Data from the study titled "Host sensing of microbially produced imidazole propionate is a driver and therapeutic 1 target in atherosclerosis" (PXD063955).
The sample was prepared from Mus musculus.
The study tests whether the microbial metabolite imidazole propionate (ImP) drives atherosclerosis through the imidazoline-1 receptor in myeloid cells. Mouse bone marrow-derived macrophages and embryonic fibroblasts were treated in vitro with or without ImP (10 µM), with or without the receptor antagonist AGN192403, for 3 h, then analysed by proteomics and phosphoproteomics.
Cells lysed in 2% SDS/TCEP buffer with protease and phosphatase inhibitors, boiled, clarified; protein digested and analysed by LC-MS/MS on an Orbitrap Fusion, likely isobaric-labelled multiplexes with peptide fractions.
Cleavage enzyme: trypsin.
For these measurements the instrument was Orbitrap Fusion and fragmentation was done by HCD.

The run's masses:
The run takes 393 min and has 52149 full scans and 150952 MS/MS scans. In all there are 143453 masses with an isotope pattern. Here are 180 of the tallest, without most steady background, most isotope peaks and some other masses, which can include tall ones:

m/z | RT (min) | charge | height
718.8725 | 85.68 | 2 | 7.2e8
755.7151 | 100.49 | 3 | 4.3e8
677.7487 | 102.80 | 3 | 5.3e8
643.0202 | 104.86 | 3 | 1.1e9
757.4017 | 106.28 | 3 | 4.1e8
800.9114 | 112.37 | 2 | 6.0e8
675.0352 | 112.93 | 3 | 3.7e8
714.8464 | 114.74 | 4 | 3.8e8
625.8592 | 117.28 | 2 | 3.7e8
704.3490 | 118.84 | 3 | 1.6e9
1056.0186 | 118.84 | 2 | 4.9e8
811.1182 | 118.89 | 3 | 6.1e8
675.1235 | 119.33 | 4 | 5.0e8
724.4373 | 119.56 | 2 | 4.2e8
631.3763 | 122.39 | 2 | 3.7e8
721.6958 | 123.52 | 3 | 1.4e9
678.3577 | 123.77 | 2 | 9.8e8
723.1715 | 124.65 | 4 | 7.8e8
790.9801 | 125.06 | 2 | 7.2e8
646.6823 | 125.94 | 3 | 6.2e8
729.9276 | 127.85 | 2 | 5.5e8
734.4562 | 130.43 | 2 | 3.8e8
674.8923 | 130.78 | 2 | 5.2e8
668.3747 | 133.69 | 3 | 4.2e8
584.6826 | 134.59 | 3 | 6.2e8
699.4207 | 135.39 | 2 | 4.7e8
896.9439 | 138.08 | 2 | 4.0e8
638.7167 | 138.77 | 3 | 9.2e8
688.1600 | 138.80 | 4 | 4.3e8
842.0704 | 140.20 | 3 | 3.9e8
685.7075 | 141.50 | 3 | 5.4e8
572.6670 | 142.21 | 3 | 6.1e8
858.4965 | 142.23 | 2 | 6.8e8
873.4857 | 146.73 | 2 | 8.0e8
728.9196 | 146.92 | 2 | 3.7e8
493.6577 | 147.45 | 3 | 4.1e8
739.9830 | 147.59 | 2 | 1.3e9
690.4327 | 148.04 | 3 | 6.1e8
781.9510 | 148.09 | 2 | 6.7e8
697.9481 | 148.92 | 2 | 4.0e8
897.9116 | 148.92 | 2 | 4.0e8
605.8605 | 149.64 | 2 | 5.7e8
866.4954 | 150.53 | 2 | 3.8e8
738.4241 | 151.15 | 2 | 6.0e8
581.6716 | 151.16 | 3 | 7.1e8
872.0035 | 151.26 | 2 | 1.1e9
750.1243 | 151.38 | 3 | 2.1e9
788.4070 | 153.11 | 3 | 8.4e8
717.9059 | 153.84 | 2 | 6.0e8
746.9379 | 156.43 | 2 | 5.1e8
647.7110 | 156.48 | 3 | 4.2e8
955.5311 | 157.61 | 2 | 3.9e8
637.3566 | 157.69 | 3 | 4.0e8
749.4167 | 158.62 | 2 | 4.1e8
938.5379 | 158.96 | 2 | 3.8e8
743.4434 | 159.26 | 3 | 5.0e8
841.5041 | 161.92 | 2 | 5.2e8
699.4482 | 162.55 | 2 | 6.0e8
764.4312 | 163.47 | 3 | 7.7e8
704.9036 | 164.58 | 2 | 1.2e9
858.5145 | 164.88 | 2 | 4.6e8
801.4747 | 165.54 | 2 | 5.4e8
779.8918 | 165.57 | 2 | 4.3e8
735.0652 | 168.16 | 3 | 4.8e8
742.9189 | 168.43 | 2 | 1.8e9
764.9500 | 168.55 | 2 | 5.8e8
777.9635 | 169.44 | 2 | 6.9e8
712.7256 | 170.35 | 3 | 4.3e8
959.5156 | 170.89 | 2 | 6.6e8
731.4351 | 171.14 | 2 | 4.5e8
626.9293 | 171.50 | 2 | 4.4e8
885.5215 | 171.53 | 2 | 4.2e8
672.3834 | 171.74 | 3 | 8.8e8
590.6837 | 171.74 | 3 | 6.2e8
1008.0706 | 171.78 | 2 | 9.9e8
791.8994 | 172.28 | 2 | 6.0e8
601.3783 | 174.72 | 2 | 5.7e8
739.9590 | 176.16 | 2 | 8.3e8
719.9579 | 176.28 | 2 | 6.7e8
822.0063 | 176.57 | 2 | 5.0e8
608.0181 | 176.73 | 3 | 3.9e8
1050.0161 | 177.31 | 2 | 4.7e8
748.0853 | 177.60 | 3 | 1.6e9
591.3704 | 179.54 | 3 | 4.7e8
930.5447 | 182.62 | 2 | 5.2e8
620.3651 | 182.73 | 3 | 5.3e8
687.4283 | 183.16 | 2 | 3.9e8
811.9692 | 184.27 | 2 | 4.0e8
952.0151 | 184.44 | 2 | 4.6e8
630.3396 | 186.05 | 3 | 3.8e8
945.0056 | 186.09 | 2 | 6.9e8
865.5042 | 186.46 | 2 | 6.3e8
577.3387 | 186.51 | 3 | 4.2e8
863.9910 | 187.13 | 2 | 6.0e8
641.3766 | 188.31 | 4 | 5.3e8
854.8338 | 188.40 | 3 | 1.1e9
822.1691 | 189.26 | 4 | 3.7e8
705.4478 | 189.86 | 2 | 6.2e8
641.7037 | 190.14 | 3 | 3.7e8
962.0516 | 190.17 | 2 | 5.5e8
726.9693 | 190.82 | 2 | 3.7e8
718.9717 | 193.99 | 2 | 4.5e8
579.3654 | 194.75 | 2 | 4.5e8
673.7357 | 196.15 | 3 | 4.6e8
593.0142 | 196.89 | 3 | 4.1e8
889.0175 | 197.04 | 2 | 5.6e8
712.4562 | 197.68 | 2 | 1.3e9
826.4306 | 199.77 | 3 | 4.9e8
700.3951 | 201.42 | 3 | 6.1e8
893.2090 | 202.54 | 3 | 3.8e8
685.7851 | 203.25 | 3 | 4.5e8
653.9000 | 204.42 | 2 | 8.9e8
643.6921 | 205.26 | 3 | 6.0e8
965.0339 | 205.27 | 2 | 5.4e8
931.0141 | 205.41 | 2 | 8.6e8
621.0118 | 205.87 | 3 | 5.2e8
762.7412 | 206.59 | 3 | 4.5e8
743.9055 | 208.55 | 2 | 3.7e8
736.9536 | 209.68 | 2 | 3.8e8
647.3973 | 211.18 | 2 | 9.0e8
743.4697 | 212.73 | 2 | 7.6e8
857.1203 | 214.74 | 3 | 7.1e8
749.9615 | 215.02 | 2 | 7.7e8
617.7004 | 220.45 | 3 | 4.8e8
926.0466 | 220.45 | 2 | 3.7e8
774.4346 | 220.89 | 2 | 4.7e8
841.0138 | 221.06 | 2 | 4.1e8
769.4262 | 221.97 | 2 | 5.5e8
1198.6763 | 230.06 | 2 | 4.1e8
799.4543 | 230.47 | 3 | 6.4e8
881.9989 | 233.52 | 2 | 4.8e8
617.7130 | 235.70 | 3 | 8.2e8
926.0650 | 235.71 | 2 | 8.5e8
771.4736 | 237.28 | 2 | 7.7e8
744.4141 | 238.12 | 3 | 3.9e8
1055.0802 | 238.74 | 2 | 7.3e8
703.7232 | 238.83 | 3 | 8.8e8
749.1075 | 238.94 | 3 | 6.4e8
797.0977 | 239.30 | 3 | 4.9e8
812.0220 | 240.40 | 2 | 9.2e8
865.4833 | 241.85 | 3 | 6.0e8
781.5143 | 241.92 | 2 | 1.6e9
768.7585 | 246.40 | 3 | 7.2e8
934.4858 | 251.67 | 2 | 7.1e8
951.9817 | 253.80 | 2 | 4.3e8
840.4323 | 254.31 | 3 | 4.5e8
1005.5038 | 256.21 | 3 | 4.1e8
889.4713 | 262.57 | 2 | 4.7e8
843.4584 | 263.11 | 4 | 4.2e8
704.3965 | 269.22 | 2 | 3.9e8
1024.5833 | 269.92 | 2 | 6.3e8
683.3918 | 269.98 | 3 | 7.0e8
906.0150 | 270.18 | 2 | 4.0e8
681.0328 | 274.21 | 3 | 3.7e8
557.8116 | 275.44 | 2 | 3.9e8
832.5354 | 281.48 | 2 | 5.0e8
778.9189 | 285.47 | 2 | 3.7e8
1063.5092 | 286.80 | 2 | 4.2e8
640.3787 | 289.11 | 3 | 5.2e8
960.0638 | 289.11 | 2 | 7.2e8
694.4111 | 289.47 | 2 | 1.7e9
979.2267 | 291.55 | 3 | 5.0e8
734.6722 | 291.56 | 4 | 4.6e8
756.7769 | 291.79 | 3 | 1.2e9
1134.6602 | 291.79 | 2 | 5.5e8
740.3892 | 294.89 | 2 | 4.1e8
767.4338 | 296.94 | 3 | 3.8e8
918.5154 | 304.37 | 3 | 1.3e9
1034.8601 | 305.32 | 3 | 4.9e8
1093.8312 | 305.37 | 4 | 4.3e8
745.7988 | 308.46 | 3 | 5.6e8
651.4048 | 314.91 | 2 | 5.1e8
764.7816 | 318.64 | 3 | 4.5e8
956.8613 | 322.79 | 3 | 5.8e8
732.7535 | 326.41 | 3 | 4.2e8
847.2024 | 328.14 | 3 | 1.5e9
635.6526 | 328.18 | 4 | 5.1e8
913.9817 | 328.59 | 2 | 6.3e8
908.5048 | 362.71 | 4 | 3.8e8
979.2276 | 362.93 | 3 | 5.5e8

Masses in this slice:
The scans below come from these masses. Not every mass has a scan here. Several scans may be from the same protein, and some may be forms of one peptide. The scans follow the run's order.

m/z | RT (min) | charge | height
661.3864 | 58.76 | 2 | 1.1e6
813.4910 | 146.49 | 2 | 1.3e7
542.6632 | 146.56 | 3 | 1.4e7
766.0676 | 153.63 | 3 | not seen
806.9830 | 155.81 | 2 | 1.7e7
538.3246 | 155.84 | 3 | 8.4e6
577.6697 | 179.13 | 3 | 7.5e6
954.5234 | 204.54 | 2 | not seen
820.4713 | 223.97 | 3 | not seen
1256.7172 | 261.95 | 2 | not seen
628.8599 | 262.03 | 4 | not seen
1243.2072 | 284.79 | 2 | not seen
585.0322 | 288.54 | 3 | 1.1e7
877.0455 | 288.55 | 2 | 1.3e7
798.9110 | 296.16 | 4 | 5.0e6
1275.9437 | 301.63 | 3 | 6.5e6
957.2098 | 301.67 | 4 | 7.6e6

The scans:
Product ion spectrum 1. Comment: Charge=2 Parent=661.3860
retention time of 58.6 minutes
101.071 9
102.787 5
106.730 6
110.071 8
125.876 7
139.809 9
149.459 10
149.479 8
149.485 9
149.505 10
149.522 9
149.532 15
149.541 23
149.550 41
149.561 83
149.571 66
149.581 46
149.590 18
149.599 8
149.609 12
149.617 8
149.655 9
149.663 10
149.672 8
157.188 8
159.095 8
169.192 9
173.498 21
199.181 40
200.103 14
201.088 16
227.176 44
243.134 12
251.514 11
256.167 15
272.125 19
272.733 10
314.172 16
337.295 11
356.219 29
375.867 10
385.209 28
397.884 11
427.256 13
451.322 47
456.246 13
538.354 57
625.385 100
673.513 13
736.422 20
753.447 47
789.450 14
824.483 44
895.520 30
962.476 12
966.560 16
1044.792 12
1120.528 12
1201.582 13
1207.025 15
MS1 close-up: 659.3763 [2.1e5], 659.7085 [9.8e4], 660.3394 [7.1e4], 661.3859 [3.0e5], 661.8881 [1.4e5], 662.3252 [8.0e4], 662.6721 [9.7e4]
Assigned peaks:
- 451.322: y1
- 538.354: y2
- 625.385: y3
- 753.447: y4
- 824.483: y5
- 895.520: y6
- 966.560: y7
- 227.176: b2
- 356.219: b3
- 427.256: b4
- 736.422: y4-NH3
- 199.181: a2
- 272.125: int EAA
- 314.172: int LEA
- 385.209: int LEAA
- 101.071: Q immonium
Potential peptides:
- LLEAAAQSSK[TMTpro]	99%
From: Plectin (Plec, Q9QXS1)

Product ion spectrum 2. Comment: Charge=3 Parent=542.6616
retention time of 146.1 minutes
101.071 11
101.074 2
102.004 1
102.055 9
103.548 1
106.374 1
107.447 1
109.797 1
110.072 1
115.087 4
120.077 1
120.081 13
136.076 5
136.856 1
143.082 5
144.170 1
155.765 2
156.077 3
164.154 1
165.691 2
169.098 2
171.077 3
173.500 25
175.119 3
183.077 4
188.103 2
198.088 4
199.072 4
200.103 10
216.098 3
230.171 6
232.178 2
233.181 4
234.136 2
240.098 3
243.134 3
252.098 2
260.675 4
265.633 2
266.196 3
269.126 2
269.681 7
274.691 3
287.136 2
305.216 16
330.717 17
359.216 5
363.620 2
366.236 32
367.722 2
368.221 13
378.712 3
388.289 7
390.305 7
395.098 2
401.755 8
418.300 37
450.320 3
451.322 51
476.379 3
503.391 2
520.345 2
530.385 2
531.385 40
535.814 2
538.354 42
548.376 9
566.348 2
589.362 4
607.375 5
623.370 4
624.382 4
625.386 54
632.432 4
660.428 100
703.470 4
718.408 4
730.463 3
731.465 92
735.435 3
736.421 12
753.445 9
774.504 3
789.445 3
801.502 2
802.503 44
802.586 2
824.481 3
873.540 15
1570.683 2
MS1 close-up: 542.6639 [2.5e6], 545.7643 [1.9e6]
Relative to scan 1, the neutral mass is about 304.21 Da heavier. The peaks in common include that scan's y1, y2, y3, y4 and y5. Moved by the same mass: scan 1's b2 to 531.385, b3 to 660.428, b4 to 731.465.
Assigned peaks:
- 451.322: y1
- 538.354: y2
- 269.681: y2 2+
- 625.386: y3
- 753.445: y4
- 824.481: y5
- 418.300: b1
- 531.385: b2
- 660.428: b3
- 731.465: b4
- 802.503: b5
- 873.540: b6
- 520.345: y2-H2O
- 260.675: y2-H2O 2+
- 607.375: y3-H2O
- 735.435: y4-H2O
- 736.421: y4-NH3
- 368.221: y4-H2O 2+
- 390.305: a1
- 503.391: a2
- 632.432: a3
- 703.470: a4
- 774.504: a5
- 115.087: int AA-CO
- 143.082: int AA
- 188.103: int QS-CO
- 198.088: int QS-H2O
- 200.103: int AQ
- 216.098: int QS
- 243.134: int LE
- 269.126: int AQS-H2O
- 287.136: int AQS
- 101.071: Q immonium
- 102.055: E immonium
- 305.216: tag ion
Potential peptides:
- [TMTpro]-LLEAAAQSSK[TMTpro]	99%
From: Plectin (Plec, Q9QXS1)

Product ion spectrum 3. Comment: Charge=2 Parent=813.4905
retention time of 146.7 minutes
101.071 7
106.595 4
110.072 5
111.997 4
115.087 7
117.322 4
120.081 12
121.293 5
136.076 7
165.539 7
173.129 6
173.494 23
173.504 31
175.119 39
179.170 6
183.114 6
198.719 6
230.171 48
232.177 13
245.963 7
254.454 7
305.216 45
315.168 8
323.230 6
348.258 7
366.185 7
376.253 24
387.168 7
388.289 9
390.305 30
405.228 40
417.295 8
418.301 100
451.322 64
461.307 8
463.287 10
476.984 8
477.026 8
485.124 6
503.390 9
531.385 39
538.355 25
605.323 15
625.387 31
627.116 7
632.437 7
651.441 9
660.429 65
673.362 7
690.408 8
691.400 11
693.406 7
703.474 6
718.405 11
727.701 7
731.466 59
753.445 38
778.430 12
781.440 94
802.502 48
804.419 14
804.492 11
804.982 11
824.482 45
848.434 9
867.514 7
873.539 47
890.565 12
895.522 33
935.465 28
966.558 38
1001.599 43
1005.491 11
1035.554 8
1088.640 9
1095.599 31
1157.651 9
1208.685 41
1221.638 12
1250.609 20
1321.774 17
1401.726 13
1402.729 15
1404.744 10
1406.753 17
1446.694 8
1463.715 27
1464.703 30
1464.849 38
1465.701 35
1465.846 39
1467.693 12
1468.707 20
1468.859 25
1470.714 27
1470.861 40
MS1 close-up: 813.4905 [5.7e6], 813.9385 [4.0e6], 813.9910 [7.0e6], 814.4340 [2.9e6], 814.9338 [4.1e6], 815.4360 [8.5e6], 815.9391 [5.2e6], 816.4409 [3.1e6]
Same neutral mass as scan 2, in a different charge state. Shared peaks include that scan's b4, b5, b6, y1, y2, y3, y4 and y5.
Assigned peaks:
- 451.322: y1
- 538.355: y2
- 625.387: y3
- 753.445: y4
- 824.482: y5
- 895.522: y6
- 966.558: y7
- 1095.599: y8
- 1208.685: y9
- 418.301: b1
- 531.385: b2
- 660.429: b3
- 731.466: b4
- 802.502: b5
- 873.539: b6
- 1001.599: b7
- 1088.640: b8
- 1157.651: b9-H2O
- 390.305: a1
- 503.390: a2
- 632.437: a3
- 703.474: a4
- 804.492: p-H2O 2+
- 804.982: p-NH3 2+
- 101.071: Q immonium
- 305.216: tag ion
Potential peptides:
- [TMTpro]-LLEAAAQSSK[TMTpro]	99%
From: Plectin (Plec, Q9QXS1)

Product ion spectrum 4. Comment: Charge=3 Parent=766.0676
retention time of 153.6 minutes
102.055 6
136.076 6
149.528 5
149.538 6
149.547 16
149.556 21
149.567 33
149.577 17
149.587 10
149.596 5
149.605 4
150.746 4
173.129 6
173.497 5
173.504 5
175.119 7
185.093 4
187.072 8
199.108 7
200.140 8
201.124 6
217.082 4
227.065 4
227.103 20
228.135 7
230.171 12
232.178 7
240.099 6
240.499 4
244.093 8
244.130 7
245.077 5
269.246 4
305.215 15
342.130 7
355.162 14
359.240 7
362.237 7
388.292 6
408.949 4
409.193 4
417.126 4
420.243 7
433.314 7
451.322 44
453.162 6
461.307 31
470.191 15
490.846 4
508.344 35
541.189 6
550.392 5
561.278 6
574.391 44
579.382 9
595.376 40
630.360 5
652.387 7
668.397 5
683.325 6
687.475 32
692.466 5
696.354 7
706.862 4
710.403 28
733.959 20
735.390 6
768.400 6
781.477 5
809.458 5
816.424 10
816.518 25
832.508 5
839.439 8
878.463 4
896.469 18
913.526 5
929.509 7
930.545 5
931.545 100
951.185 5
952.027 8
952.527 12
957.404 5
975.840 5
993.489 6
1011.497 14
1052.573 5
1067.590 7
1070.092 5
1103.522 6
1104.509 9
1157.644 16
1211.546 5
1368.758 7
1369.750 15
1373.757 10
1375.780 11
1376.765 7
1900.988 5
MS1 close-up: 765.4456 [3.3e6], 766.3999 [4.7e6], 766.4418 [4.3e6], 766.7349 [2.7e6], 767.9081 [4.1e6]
Assigned peaks:
- 451.322: y1
- 508.344: y2
- 595.376: y3
- 710.403: y4
- 839.439: y5
- 896.469: y6
- 1011.497: y7
- 683.325: y10 2+
- 362.237: b1
- 461.307: b2
- 574.391: b3
- 687.475: b4
- 816.518: b5
- 931.545: b6
- 1157.644: b8
- 878.463: y6-H2O
- 993.489: y7-H2O
- 561.278: y8-H2O 2+
- 433.314: a2
- 187.072: int GE
- 199.108: int PE-CO
- 217.082: int ED-CO
- 227.065: int ED-H2O
- 227.103: int PE
- 244.093: int QD
- 245.077: int ED
- 342.130: int EDP
- 355.162: int PEQ
- 417.126: int DGED
- 470.191: int DPEQ
- 102.055: E immonium
- 305.215: tag ion
Potential peptides:
- [TMTpro]-GVLLEDPEQDGEDSGK[TMTpro]	99%
From: Phosphatase and actin regulator 4 (Phactr4, Q501J7)

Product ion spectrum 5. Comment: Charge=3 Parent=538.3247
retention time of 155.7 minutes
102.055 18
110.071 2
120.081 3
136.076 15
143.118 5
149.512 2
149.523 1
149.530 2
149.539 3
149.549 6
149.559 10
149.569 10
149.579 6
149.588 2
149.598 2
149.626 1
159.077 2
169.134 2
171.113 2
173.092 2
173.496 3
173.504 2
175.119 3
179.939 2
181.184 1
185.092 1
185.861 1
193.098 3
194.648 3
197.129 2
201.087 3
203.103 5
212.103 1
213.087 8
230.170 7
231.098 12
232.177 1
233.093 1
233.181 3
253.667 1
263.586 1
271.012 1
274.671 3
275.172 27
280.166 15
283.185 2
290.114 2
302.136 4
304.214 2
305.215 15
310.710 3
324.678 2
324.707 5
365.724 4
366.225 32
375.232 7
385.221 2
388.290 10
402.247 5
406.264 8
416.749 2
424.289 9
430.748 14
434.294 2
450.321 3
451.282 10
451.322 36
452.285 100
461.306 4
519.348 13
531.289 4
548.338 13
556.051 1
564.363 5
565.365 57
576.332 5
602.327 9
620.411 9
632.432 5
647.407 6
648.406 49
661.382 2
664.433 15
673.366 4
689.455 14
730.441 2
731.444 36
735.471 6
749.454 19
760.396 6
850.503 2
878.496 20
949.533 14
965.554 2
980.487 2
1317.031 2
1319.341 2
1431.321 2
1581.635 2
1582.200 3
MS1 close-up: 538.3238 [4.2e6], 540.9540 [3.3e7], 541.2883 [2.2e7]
Assigned peaks:
- 451.322: y1
- 565.365: y2
- 283.185: y2 2+
- 664.433: y3
- 735.471: y4
- 965.554: y6
- 452.285: b1
- 648.406: b3
- 749.454: b4
- 878.496: b5
- 949.533: b6
- 434.294: y1-NH3
- 548.338: y2-NH3
- 274.671: y2-NH3 2+
- 647.407: y3-NH3
- 731.444: b4-H2O
- 424.289: a1
- 620.411: a3
- 850.503: a5
- 143.118: int AV-CO
- 169.134: int PV-CO
- 171.113: int AV
- 173.092: int EA-CO
- 197.129: int PV
- 201.087: int EA
- 203.103: int TE-CO
- 213.087: int TE-H2O
- 231.098: int TE
- 302.136: int TEA
- 102.055: E immonium
- 120.081: F immonium
- 305.215: tag ion
Potential peptides:
- [TMTpro]-FPVTEAVNK[TMTpro]	99%
From: Plectin (Plec, Q9QXS1)

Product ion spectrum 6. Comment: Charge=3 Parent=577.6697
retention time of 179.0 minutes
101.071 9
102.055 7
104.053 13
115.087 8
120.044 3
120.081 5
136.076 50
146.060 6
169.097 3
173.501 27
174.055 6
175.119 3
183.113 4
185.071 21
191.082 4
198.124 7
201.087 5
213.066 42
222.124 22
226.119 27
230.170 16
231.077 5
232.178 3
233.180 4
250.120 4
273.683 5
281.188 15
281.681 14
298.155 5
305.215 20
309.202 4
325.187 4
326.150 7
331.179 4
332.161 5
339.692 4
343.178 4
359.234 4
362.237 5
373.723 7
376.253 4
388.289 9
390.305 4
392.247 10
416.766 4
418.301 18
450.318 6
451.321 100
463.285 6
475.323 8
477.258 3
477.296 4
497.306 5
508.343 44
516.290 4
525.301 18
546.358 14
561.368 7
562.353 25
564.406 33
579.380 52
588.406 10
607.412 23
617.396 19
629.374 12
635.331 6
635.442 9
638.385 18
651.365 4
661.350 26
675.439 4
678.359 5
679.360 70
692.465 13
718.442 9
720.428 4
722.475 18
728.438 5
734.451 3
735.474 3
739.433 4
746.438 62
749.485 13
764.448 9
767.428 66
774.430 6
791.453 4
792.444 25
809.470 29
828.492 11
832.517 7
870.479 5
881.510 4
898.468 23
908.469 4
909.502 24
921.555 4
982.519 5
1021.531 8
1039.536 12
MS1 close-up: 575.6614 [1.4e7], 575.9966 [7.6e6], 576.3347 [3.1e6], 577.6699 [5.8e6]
Assigned peaks:
- 451.321: y1
- 508.343: y2
- 607.412: y3
- 735.474: y4
- 832.517: y5
- 416.766: y5 2+
- 362.237: b1
- 525.301: b2
- 638.385: b3
- 767.428: b4
- 898.468: b5
- 718.442: y4-NH3
- 497.306: a2
- 739.433: a4
- 870.479: a5
- 325.187: int PQV
- 101.071: Q immonium
- 102.055: E immonium
- 104.053: M immonium
- 136.076: Y immonium
- 305.215: tag ion
Potential peptides:
- [TMTpro]-GYLEMPQVGK[TMTpro] selected as M+1	99%
From: Torsin-3A (Tor3a, Q9ER38)

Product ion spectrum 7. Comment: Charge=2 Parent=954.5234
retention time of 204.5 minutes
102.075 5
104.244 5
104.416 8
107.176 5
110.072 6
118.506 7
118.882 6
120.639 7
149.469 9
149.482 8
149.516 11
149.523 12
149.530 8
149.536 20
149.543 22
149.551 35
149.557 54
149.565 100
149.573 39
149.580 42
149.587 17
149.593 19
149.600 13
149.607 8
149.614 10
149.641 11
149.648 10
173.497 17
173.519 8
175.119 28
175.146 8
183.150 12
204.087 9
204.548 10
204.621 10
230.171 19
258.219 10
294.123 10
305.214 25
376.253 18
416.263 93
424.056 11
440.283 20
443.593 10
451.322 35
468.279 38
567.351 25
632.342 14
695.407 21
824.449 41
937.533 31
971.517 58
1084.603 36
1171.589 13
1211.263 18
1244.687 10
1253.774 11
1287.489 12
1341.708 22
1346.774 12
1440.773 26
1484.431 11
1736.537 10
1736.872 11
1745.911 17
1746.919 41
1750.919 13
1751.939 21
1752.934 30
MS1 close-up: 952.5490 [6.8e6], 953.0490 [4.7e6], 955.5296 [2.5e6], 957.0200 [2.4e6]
Assigned peaks:
- 175.119: y1
- 416.263: y4
- 632.342: y6
- 971.517: y9
- 1084.603: y10
- 1341.708: y12
- 1440.773: y13
- 468.279: b1
- 567.351: b2
- 695.407: b3
- 824.449: b4
- 937.533: b5
- 440.283: a1
- 305.214: tag ion
Potential peptides:
- [TMTpro]-YVQELPLETDGALR	99%
From: von Willebrand factor A domain-containing protein 5A (Vwa5a, Q99KC8)

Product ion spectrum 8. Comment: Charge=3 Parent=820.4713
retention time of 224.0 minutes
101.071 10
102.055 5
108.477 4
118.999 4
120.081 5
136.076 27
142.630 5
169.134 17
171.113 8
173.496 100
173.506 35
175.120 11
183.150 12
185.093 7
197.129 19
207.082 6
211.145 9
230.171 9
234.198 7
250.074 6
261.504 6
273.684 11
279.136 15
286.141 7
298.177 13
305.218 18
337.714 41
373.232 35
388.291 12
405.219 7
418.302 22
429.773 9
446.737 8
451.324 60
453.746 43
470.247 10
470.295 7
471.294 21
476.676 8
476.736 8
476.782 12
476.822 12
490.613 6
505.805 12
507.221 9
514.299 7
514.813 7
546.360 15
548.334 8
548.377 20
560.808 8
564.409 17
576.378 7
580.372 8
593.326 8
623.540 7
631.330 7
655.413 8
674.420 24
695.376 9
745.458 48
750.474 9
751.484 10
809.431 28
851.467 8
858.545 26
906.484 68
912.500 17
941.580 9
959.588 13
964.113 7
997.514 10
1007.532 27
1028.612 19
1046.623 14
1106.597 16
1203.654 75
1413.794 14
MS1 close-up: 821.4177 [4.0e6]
Assigned peaks:
- 175.120: y1
- 470.247: y4
- 809.431: y7
- 405.219: y7 2+
- 906.484: y8
- 453.746: y8 2+
- 1007.532: y9
- 1106.597: y10
- 1203.654: y11
- 1413.794: y13
- 418.302: b1
- 546.360: b2
- 674.420: b3
- 745.458: b4
- 858.545: b5
- 959.588: b6
- 1046.623: b7
- 593.326: y11-H2O 2+
- 941.580: b6-H2O
- 1028.612: b7-H2O
- 286.141: int TSP
- 298.177: int SPL
- 101.071: Q immonium
- 102.055: E immonium
- 305.218: tag ion
Potential peptides:
- [TMTpro]-IQQALTSPLPVTPPLEGTHR	99%
From: Phosphatase and actin regulator 4 (Phactr4, Q501J7)

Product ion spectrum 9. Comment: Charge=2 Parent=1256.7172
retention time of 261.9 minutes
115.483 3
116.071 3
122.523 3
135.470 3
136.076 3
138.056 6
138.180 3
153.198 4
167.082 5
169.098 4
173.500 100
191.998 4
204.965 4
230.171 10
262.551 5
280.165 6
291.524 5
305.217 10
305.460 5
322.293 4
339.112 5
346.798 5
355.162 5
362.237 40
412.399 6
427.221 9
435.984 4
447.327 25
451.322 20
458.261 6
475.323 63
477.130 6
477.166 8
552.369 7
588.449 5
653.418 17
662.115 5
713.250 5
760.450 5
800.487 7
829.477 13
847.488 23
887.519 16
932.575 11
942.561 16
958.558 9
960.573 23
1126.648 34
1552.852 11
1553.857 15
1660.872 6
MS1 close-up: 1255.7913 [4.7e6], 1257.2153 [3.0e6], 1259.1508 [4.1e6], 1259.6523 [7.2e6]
Assigned peaks:
- 451.322: y1
- 552.369: y2
- 653.418: y3
- 800.487: y4
- 887.519: y5
- 958.558: y6
- 1126.648: y8
- 1552.852: y12
- 362.237: b1
- 475.323: b2
- 760.450: b5
- 847.488: b6
- 960.573: b7
- 829.477: b6-H2O
- 942.561: b7-H2O
- 447.327: a2
- 932.575: a7
- 169.098: int PA
- 427.221: int PSLE
- 305.217: tag ion
- 1553.857: y12 isotope
Potential peptides:
- [TMTpro]-GIPSTSIPSLEPAASFTTK[TMTpro]	99%
From: Phosphatase and actin regulator 4 (Phactr4, Q501J7)

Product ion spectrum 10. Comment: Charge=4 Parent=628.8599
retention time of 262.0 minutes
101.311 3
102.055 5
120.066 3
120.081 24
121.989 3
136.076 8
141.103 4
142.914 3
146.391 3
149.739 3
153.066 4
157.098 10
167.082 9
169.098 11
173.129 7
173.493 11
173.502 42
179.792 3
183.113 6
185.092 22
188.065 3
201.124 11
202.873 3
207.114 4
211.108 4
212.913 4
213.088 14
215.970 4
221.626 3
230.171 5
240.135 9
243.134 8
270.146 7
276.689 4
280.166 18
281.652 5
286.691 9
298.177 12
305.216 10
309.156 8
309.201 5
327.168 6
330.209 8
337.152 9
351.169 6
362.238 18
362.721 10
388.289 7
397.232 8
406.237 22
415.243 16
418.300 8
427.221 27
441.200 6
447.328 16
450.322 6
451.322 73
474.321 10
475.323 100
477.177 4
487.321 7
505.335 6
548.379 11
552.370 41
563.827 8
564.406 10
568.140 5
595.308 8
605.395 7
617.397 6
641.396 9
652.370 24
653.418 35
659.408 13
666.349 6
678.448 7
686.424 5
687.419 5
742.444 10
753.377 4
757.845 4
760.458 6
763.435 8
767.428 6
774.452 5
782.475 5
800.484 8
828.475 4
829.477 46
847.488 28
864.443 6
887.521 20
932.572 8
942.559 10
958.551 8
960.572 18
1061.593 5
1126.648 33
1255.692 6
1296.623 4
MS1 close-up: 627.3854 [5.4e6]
Same neutral mass as scan 9, in a different charge state and at about the same time. Recurring here: that scan's b7, y1, y2, y3, y4, y5, y6 and y8.
Assigned peaks:
- 451.322: y1
- 552.370: y2
- 276.689: y2 2+
- 653.418: y3
- 800.484: y4
- 887.521: y5
- 958.551: y6
- 1126.648: y8
- 563.827: y8 2+
- 1255.692: y9
- 362.238: b1
- 475.323: b2
- 659.408: b4
- 760.458: b5
- 847.488: b6
- 960.572: b7
- 782.475: y4-H2O
- 641.396: b4-H2O
- 742.444: b5-H2O
- 829.477: b6-H2O
- 942.559: b7-H2O
- 447.328: a2
- 932.572: a7
- 141.103: int PA-CO
- 157.098: int PS-CO
- 167.082: int PS-H2O
- 169.098: int PA
- 173.129: int SI-CO
- 183.113: int SI-H2O
- 185.092: int PS
- 201.124: int SI
- 240.135: int PAA
- 243.134: int LE
- 280.166: int IPS-H2O
- 298.177: int IPS
- 327.168: int PAAS
- 427.221: int PSLE
- 595.308: int PSLEPA
- 102.055: E immonium
- 120.081: F immonium
- 305.216: tag ion
Potential peptides:
- [TMTpro]-GIPSTSIPSLEPAASFTTK[TMTpro]	99%
From: Phosphatase and actin regulator 4 (Phactr4, Q501J7)

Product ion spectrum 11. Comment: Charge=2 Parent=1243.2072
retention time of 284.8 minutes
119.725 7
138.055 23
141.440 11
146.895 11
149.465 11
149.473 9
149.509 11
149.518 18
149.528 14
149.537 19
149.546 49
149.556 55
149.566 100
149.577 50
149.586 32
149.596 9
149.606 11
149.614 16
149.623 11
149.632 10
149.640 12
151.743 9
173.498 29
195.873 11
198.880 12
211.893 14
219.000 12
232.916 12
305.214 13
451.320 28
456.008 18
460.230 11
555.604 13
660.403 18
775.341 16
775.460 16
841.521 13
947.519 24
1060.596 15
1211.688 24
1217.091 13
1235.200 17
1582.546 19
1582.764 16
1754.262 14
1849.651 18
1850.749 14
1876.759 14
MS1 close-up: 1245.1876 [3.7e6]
Assigned peaks:
- 451.320: y1
- 841.521: y4
- 1211.688: y7
- 660.403: b4
- 947.519: b7
- 1060.596: b8
- 305.214: tag ion
Potential peptides:
- [TMTpro]-ANLGGTEILTPLC[Carbamidomethyl]NIYK[TMTpro]	90%
From: von Willebrand factor A domain-containing protein 5A (Vwa5a, Q99KC8)

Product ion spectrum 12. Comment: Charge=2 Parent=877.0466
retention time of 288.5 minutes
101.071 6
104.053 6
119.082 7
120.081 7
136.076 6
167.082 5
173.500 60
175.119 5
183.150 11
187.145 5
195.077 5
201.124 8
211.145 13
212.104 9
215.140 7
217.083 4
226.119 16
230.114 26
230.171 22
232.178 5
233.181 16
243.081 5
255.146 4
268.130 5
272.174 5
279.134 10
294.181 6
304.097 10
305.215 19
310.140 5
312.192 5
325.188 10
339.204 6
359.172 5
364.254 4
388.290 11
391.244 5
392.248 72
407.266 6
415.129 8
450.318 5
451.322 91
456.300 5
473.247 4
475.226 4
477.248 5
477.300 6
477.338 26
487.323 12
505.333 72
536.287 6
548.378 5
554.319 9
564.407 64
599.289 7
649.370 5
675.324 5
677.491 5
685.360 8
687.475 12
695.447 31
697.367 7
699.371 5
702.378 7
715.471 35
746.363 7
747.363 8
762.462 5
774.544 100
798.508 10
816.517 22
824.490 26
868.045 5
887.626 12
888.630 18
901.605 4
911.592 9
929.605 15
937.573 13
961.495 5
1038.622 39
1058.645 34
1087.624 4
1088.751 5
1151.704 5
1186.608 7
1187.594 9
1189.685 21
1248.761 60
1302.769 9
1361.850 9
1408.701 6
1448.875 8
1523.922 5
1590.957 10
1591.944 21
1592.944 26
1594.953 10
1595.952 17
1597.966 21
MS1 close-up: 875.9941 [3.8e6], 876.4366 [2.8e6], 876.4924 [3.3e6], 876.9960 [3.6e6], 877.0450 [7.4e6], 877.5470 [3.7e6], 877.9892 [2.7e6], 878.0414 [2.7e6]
Assigned peaks:
- 451.322: y1
- 564.407: y2
- 695.447: y3
- 824.490: y4
- 937.573: y5
- 1038.622: y6
- 1151.704: y7
- 1248.761: y8
- 1361.850: y9
- 392.248: b1
- 505.333: b2
- 715.471: b4
- 816.517: b5
- 929.605: b6
- 1058.645: b7
- 1189.685: b8
- 1302.769: b9
- 487.323: b2-H2O
- 798.508: b5-H2O
- 911.592: b6-H2O
- 364.254: a1
- 477.338: a2
- 687.475: a4
- 901.605: a6
- 868.045: p-H2O 2+
- 183.150: int LP-CO
- 187.145: int IT-CO
- 211.145: int LP
- 215.140: int IT
- 294.181: int PIT-H2O
- 312.192: int PIT
- 475.226: int TIEM
- 554.319: int PITIE
- 685.360: int PITIEM
- 104.053: M immonium
- 305.215: tag ion
Potential peptides:
- [TMTpro]-SLPITIEMLK[TMTpro]	99%
From: Phosphatase and actin regulator 4 (Phactr4, Q501J7)

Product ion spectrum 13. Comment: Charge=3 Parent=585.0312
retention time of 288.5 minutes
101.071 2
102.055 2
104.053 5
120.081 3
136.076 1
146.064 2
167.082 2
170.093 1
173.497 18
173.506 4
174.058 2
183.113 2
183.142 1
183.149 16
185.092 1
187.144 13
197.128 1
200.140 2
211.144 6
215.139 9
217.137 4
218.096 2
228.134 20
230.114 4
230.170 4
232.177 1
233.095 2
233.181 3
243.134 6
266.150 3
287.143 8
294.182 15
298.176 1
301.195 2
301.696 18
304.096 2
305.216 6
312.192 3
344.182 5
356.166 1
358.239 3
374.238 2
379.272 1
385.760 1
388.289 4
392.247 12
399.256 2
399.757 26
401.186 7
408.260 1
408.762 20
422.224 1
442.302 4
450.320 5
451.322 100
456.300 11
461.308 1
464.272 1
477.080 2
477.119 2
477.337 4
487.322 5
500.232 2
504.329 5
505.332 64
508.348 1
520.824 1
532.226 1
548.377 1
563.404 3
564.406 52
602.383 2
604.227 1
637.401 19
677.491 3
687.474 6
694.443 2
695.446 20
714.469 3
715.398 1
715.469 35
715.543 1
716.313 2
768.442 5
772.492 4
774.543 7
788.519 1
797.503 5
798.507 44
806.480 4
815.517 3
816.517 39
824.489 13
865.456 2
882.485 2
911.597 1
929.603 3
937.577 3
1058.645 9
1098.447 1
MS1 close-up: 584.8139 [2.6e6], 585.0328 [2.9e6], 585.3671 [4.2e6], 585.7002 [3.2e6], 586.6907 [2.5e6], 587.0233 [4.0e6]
Same neutral mass as scan 12, at another charge and at about the same time. Shared peaks include scan 12's b5, b6, b7, y1, y2, y3, y4 and y5.
Assigned peaks:
- 451.322: y1
- 564.406: y2
- 695.446: y3
- 824.489: y4
- 937.577: y5
- 392.247: b1
- 505.332: b2
- 602.383: b3
- 715.469: b4
- 816.517: b5
- 929.603: b6
- 1058.645: b7
- 806.480: y4-H2O
- 487.322: b2-H2O
- 798.507: b5-H2O
- 911.597: b6-H2O
- 477.337: a2
- 687.474: a4
- 788.519: a5
- 183.149: int LP-CO
- 187.144: int IT-CO
- 197.128: int IT-H2O
- 211.144: int LP
- 215.139: int IT
- 243.134: int IE
- 294.182: int PIT-H2O
- 312.192: int PIT
- 344.182: int TIE
- 102.055: E immonium
- 104.053: M immonium
- 305.216: tag ion
Potential peptides:
- [TMTpro]-SLPITIEMLK[TMTpro]	99%
From: Phosphatase and actin regulator 4 (Phactr4, Q501J7)

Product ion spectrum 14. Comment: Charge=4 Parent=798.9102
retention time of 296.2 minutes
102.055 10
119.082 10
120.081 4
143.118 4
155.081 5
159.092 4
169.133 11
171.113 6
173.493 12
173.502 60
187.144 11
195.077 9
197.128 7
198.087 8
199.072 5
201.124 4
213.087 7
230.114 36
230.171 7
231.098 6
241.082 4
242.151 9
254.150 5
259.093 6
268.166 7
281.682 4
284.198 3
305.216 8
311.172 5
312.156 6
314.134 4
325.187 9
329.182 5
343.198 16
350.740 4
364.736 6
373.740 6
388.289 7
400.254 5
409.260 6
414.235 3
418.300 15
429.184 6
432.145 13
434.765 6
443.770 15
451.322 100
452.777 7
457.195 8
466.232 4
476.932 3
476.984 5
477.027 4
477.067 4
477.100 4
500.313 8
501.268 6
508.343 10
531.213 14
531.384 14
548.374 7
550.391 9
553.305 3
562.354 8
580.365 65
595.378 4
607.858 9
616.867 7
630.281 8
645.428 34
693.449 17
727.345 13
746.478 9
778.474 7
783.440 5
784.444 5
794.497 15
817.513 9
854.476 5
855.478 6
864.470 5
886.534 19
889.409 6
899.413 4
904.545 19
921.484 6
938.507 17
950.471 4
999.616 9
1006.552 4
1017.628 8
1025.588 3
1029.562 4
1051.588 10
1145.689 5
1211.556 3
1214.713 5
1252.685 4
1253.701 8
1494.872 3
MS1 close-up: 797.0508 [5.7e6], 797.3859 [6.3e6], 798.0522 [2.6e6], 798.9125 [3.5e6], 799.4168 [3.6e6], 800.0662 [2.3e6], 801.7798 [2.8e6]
Assigned peaks:
- 451.322: y1
- 580.365: y2
- 693.449: y3
- 794.497: y4
- 230.114: b2
- 343.198: b3
- 414.235: b4
- 501.268: b5
- 889.409: b8
- 562.354: y2-H2O
- 281.682: y2-H2O 2+
- 213.087: b2-NH3
- 325.187: b3-H2O
- 242.151: int AGI
- 254.150: int GPV
- 268.166: int PVA
- 284.198: int GIL
- 314.134: int DPT
- 457.195: int PTEE
- 102.055: E immonium
- 159.092: W immonium
- 305.216: tag ion
Potential peptides:
- TQLASWSDPTEETGPVAGILDTETLEK[TMTpro]	90%
From: Plectin (Plec, Q9QXS1)

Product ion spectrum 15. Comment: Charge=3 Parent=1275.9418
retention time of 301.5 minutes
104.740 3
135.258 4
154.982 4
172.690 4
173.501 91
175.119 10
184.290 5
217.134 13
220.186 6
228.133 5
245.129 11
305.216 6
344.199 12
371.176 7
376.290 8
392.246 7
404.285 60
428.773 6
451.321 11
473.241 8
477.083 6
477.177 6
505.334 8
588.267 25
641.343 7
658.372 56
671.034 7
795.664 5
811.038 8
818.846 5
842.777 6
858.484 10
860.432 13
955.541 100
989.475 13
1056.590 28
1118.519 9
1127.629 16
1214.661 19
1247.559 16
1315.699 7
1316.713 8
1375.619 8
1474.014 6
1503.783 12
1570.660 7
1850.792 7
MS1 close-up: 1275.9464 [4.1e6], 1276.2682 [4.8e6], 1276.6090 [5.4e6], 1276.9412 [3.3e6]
Assigned peaks:
- 175.119: y1
- 658.372: y5
- 858.484: y7
- 955.541: y8
- 1056.590: y9
- 1127.629: y10
- 1214.661: y11
- 1315.699: y12
- 1503.783: y14
- 404.285: b1
- 860.432: b5
- 989.475: b6
- 1118.519: b7
- 1247.559: b8
- 1375.619: b9
- 641.343: y5-NH3
- 376.290: a1
- 217.134: int PF-CO
- 245.129: int PF
- 344.199: int PFV
- 371.176: int PLC[Carbamidomethyl]
- 473.241: int PFVE
- 588.267: int PFVED
- 305.216: tag ion
- 1316.713: y12 isotope
Potential peptides:
- [TMTpro]-VPDDEEEEQTC[Carbamidomethyl]PFVEDVTSTSATPSLPLC[Carbamidomethyl]LR	99%
From: Phosphatase and actin regulator 4 (Phactr4, Q501J7)

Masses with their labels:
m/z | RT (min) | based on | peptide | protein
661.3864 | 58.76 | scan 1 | LLEAAAQSSK[TMTpro] | Plec
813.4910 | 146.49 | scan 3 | [TMTpro]-LLEAAAQSSK[TMTpro] | Plec
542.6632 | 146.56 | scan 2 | [TMTpro]-LLEAAAQSSK[TMTpro] | Plec
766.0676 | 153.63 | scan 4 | [TMTpro]-GVLLEDPEQDGEDSGK[TMTpro] | Phactr4
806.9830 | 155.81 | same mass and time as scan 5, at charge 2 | [TMTpro]-FPVTEAVNK[TMTpro] | Plec
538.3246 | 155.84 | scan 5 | [TMTpro]-FPVTEAVNK[TMTpro] | Plec
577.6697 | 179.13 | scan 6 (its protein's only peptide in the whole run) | [TMTpro]-GYLEMPQVGK[TMTpro] selected as M+1 | Tor3a (rests on one peptide)
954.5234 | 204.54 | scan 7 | [TMTpro]-YVQELPLETDGALR | Vwa5a
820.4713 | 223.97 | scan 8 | [TMTpro]-IQQALTSPLPVTPPLEGTHR | Phactr4
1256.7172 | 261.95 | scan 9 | [TMTpro]-GIPSTSIPSLEPAASFTTK[TMTpro] | Phactr4
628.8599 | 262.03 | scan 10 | [TMTpro]-GIPSTSIPSLEPAASFTTK[TMTpro] | Phactr4
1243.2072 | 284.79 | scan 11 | [TMTpro]-ANLGGTEILTPLC[Carbamidomethyl]NIYK[TMTpro] | Vwa5a
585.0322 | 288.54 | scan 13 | [TMTpro]-SLPITIEMLK[TMTpro] | Phactr4
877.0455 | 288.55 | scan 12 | [TMTpro]-SLPITIEMLK[TMTpro] | Phactr4
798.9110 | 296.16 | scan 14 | TQLASWSDPTEETGPVAGILDTETLEK[TMTpro] | Plec
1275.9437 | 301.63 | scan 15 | [TMTpro]-VPDDEEEEQTC[Carbamidomethyl]PFVEDVTSTSATPSLPLC[Carbamidomethyl]LR | Phactr4
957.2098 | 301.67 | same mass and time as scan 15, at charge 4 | [TMTpro]-VPDDEEEEQTC[Carbamidomethyl]PFVEDVTSTSATPSLPLC[Carbamidomethyl]LR | Phactr4

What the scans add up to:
- Scans 1, 2, 3, 5 and 14: 3 peptides of Plectin (Plec, Q9QXS1). These scans cover residues 4409-4435, 4474-4482 and 4607-4616 of its 4691 residues.
- Scans 4, 8, 9, 10, 12, 13 and 15: 5 peptides of Phosphatase and actin regulator 4 (Phactr4, Q501J7). These scans cover residues 82-97, 293-311, 414-433 and 457-497 of its 694 residues.
- Scans 7 and 11: 2 peptides of von Willebrand factor A domain-containing protein 5A (Vwa5a, Q99KC8). These scans cover residues 129-142 and 362-378 of its 793 residues.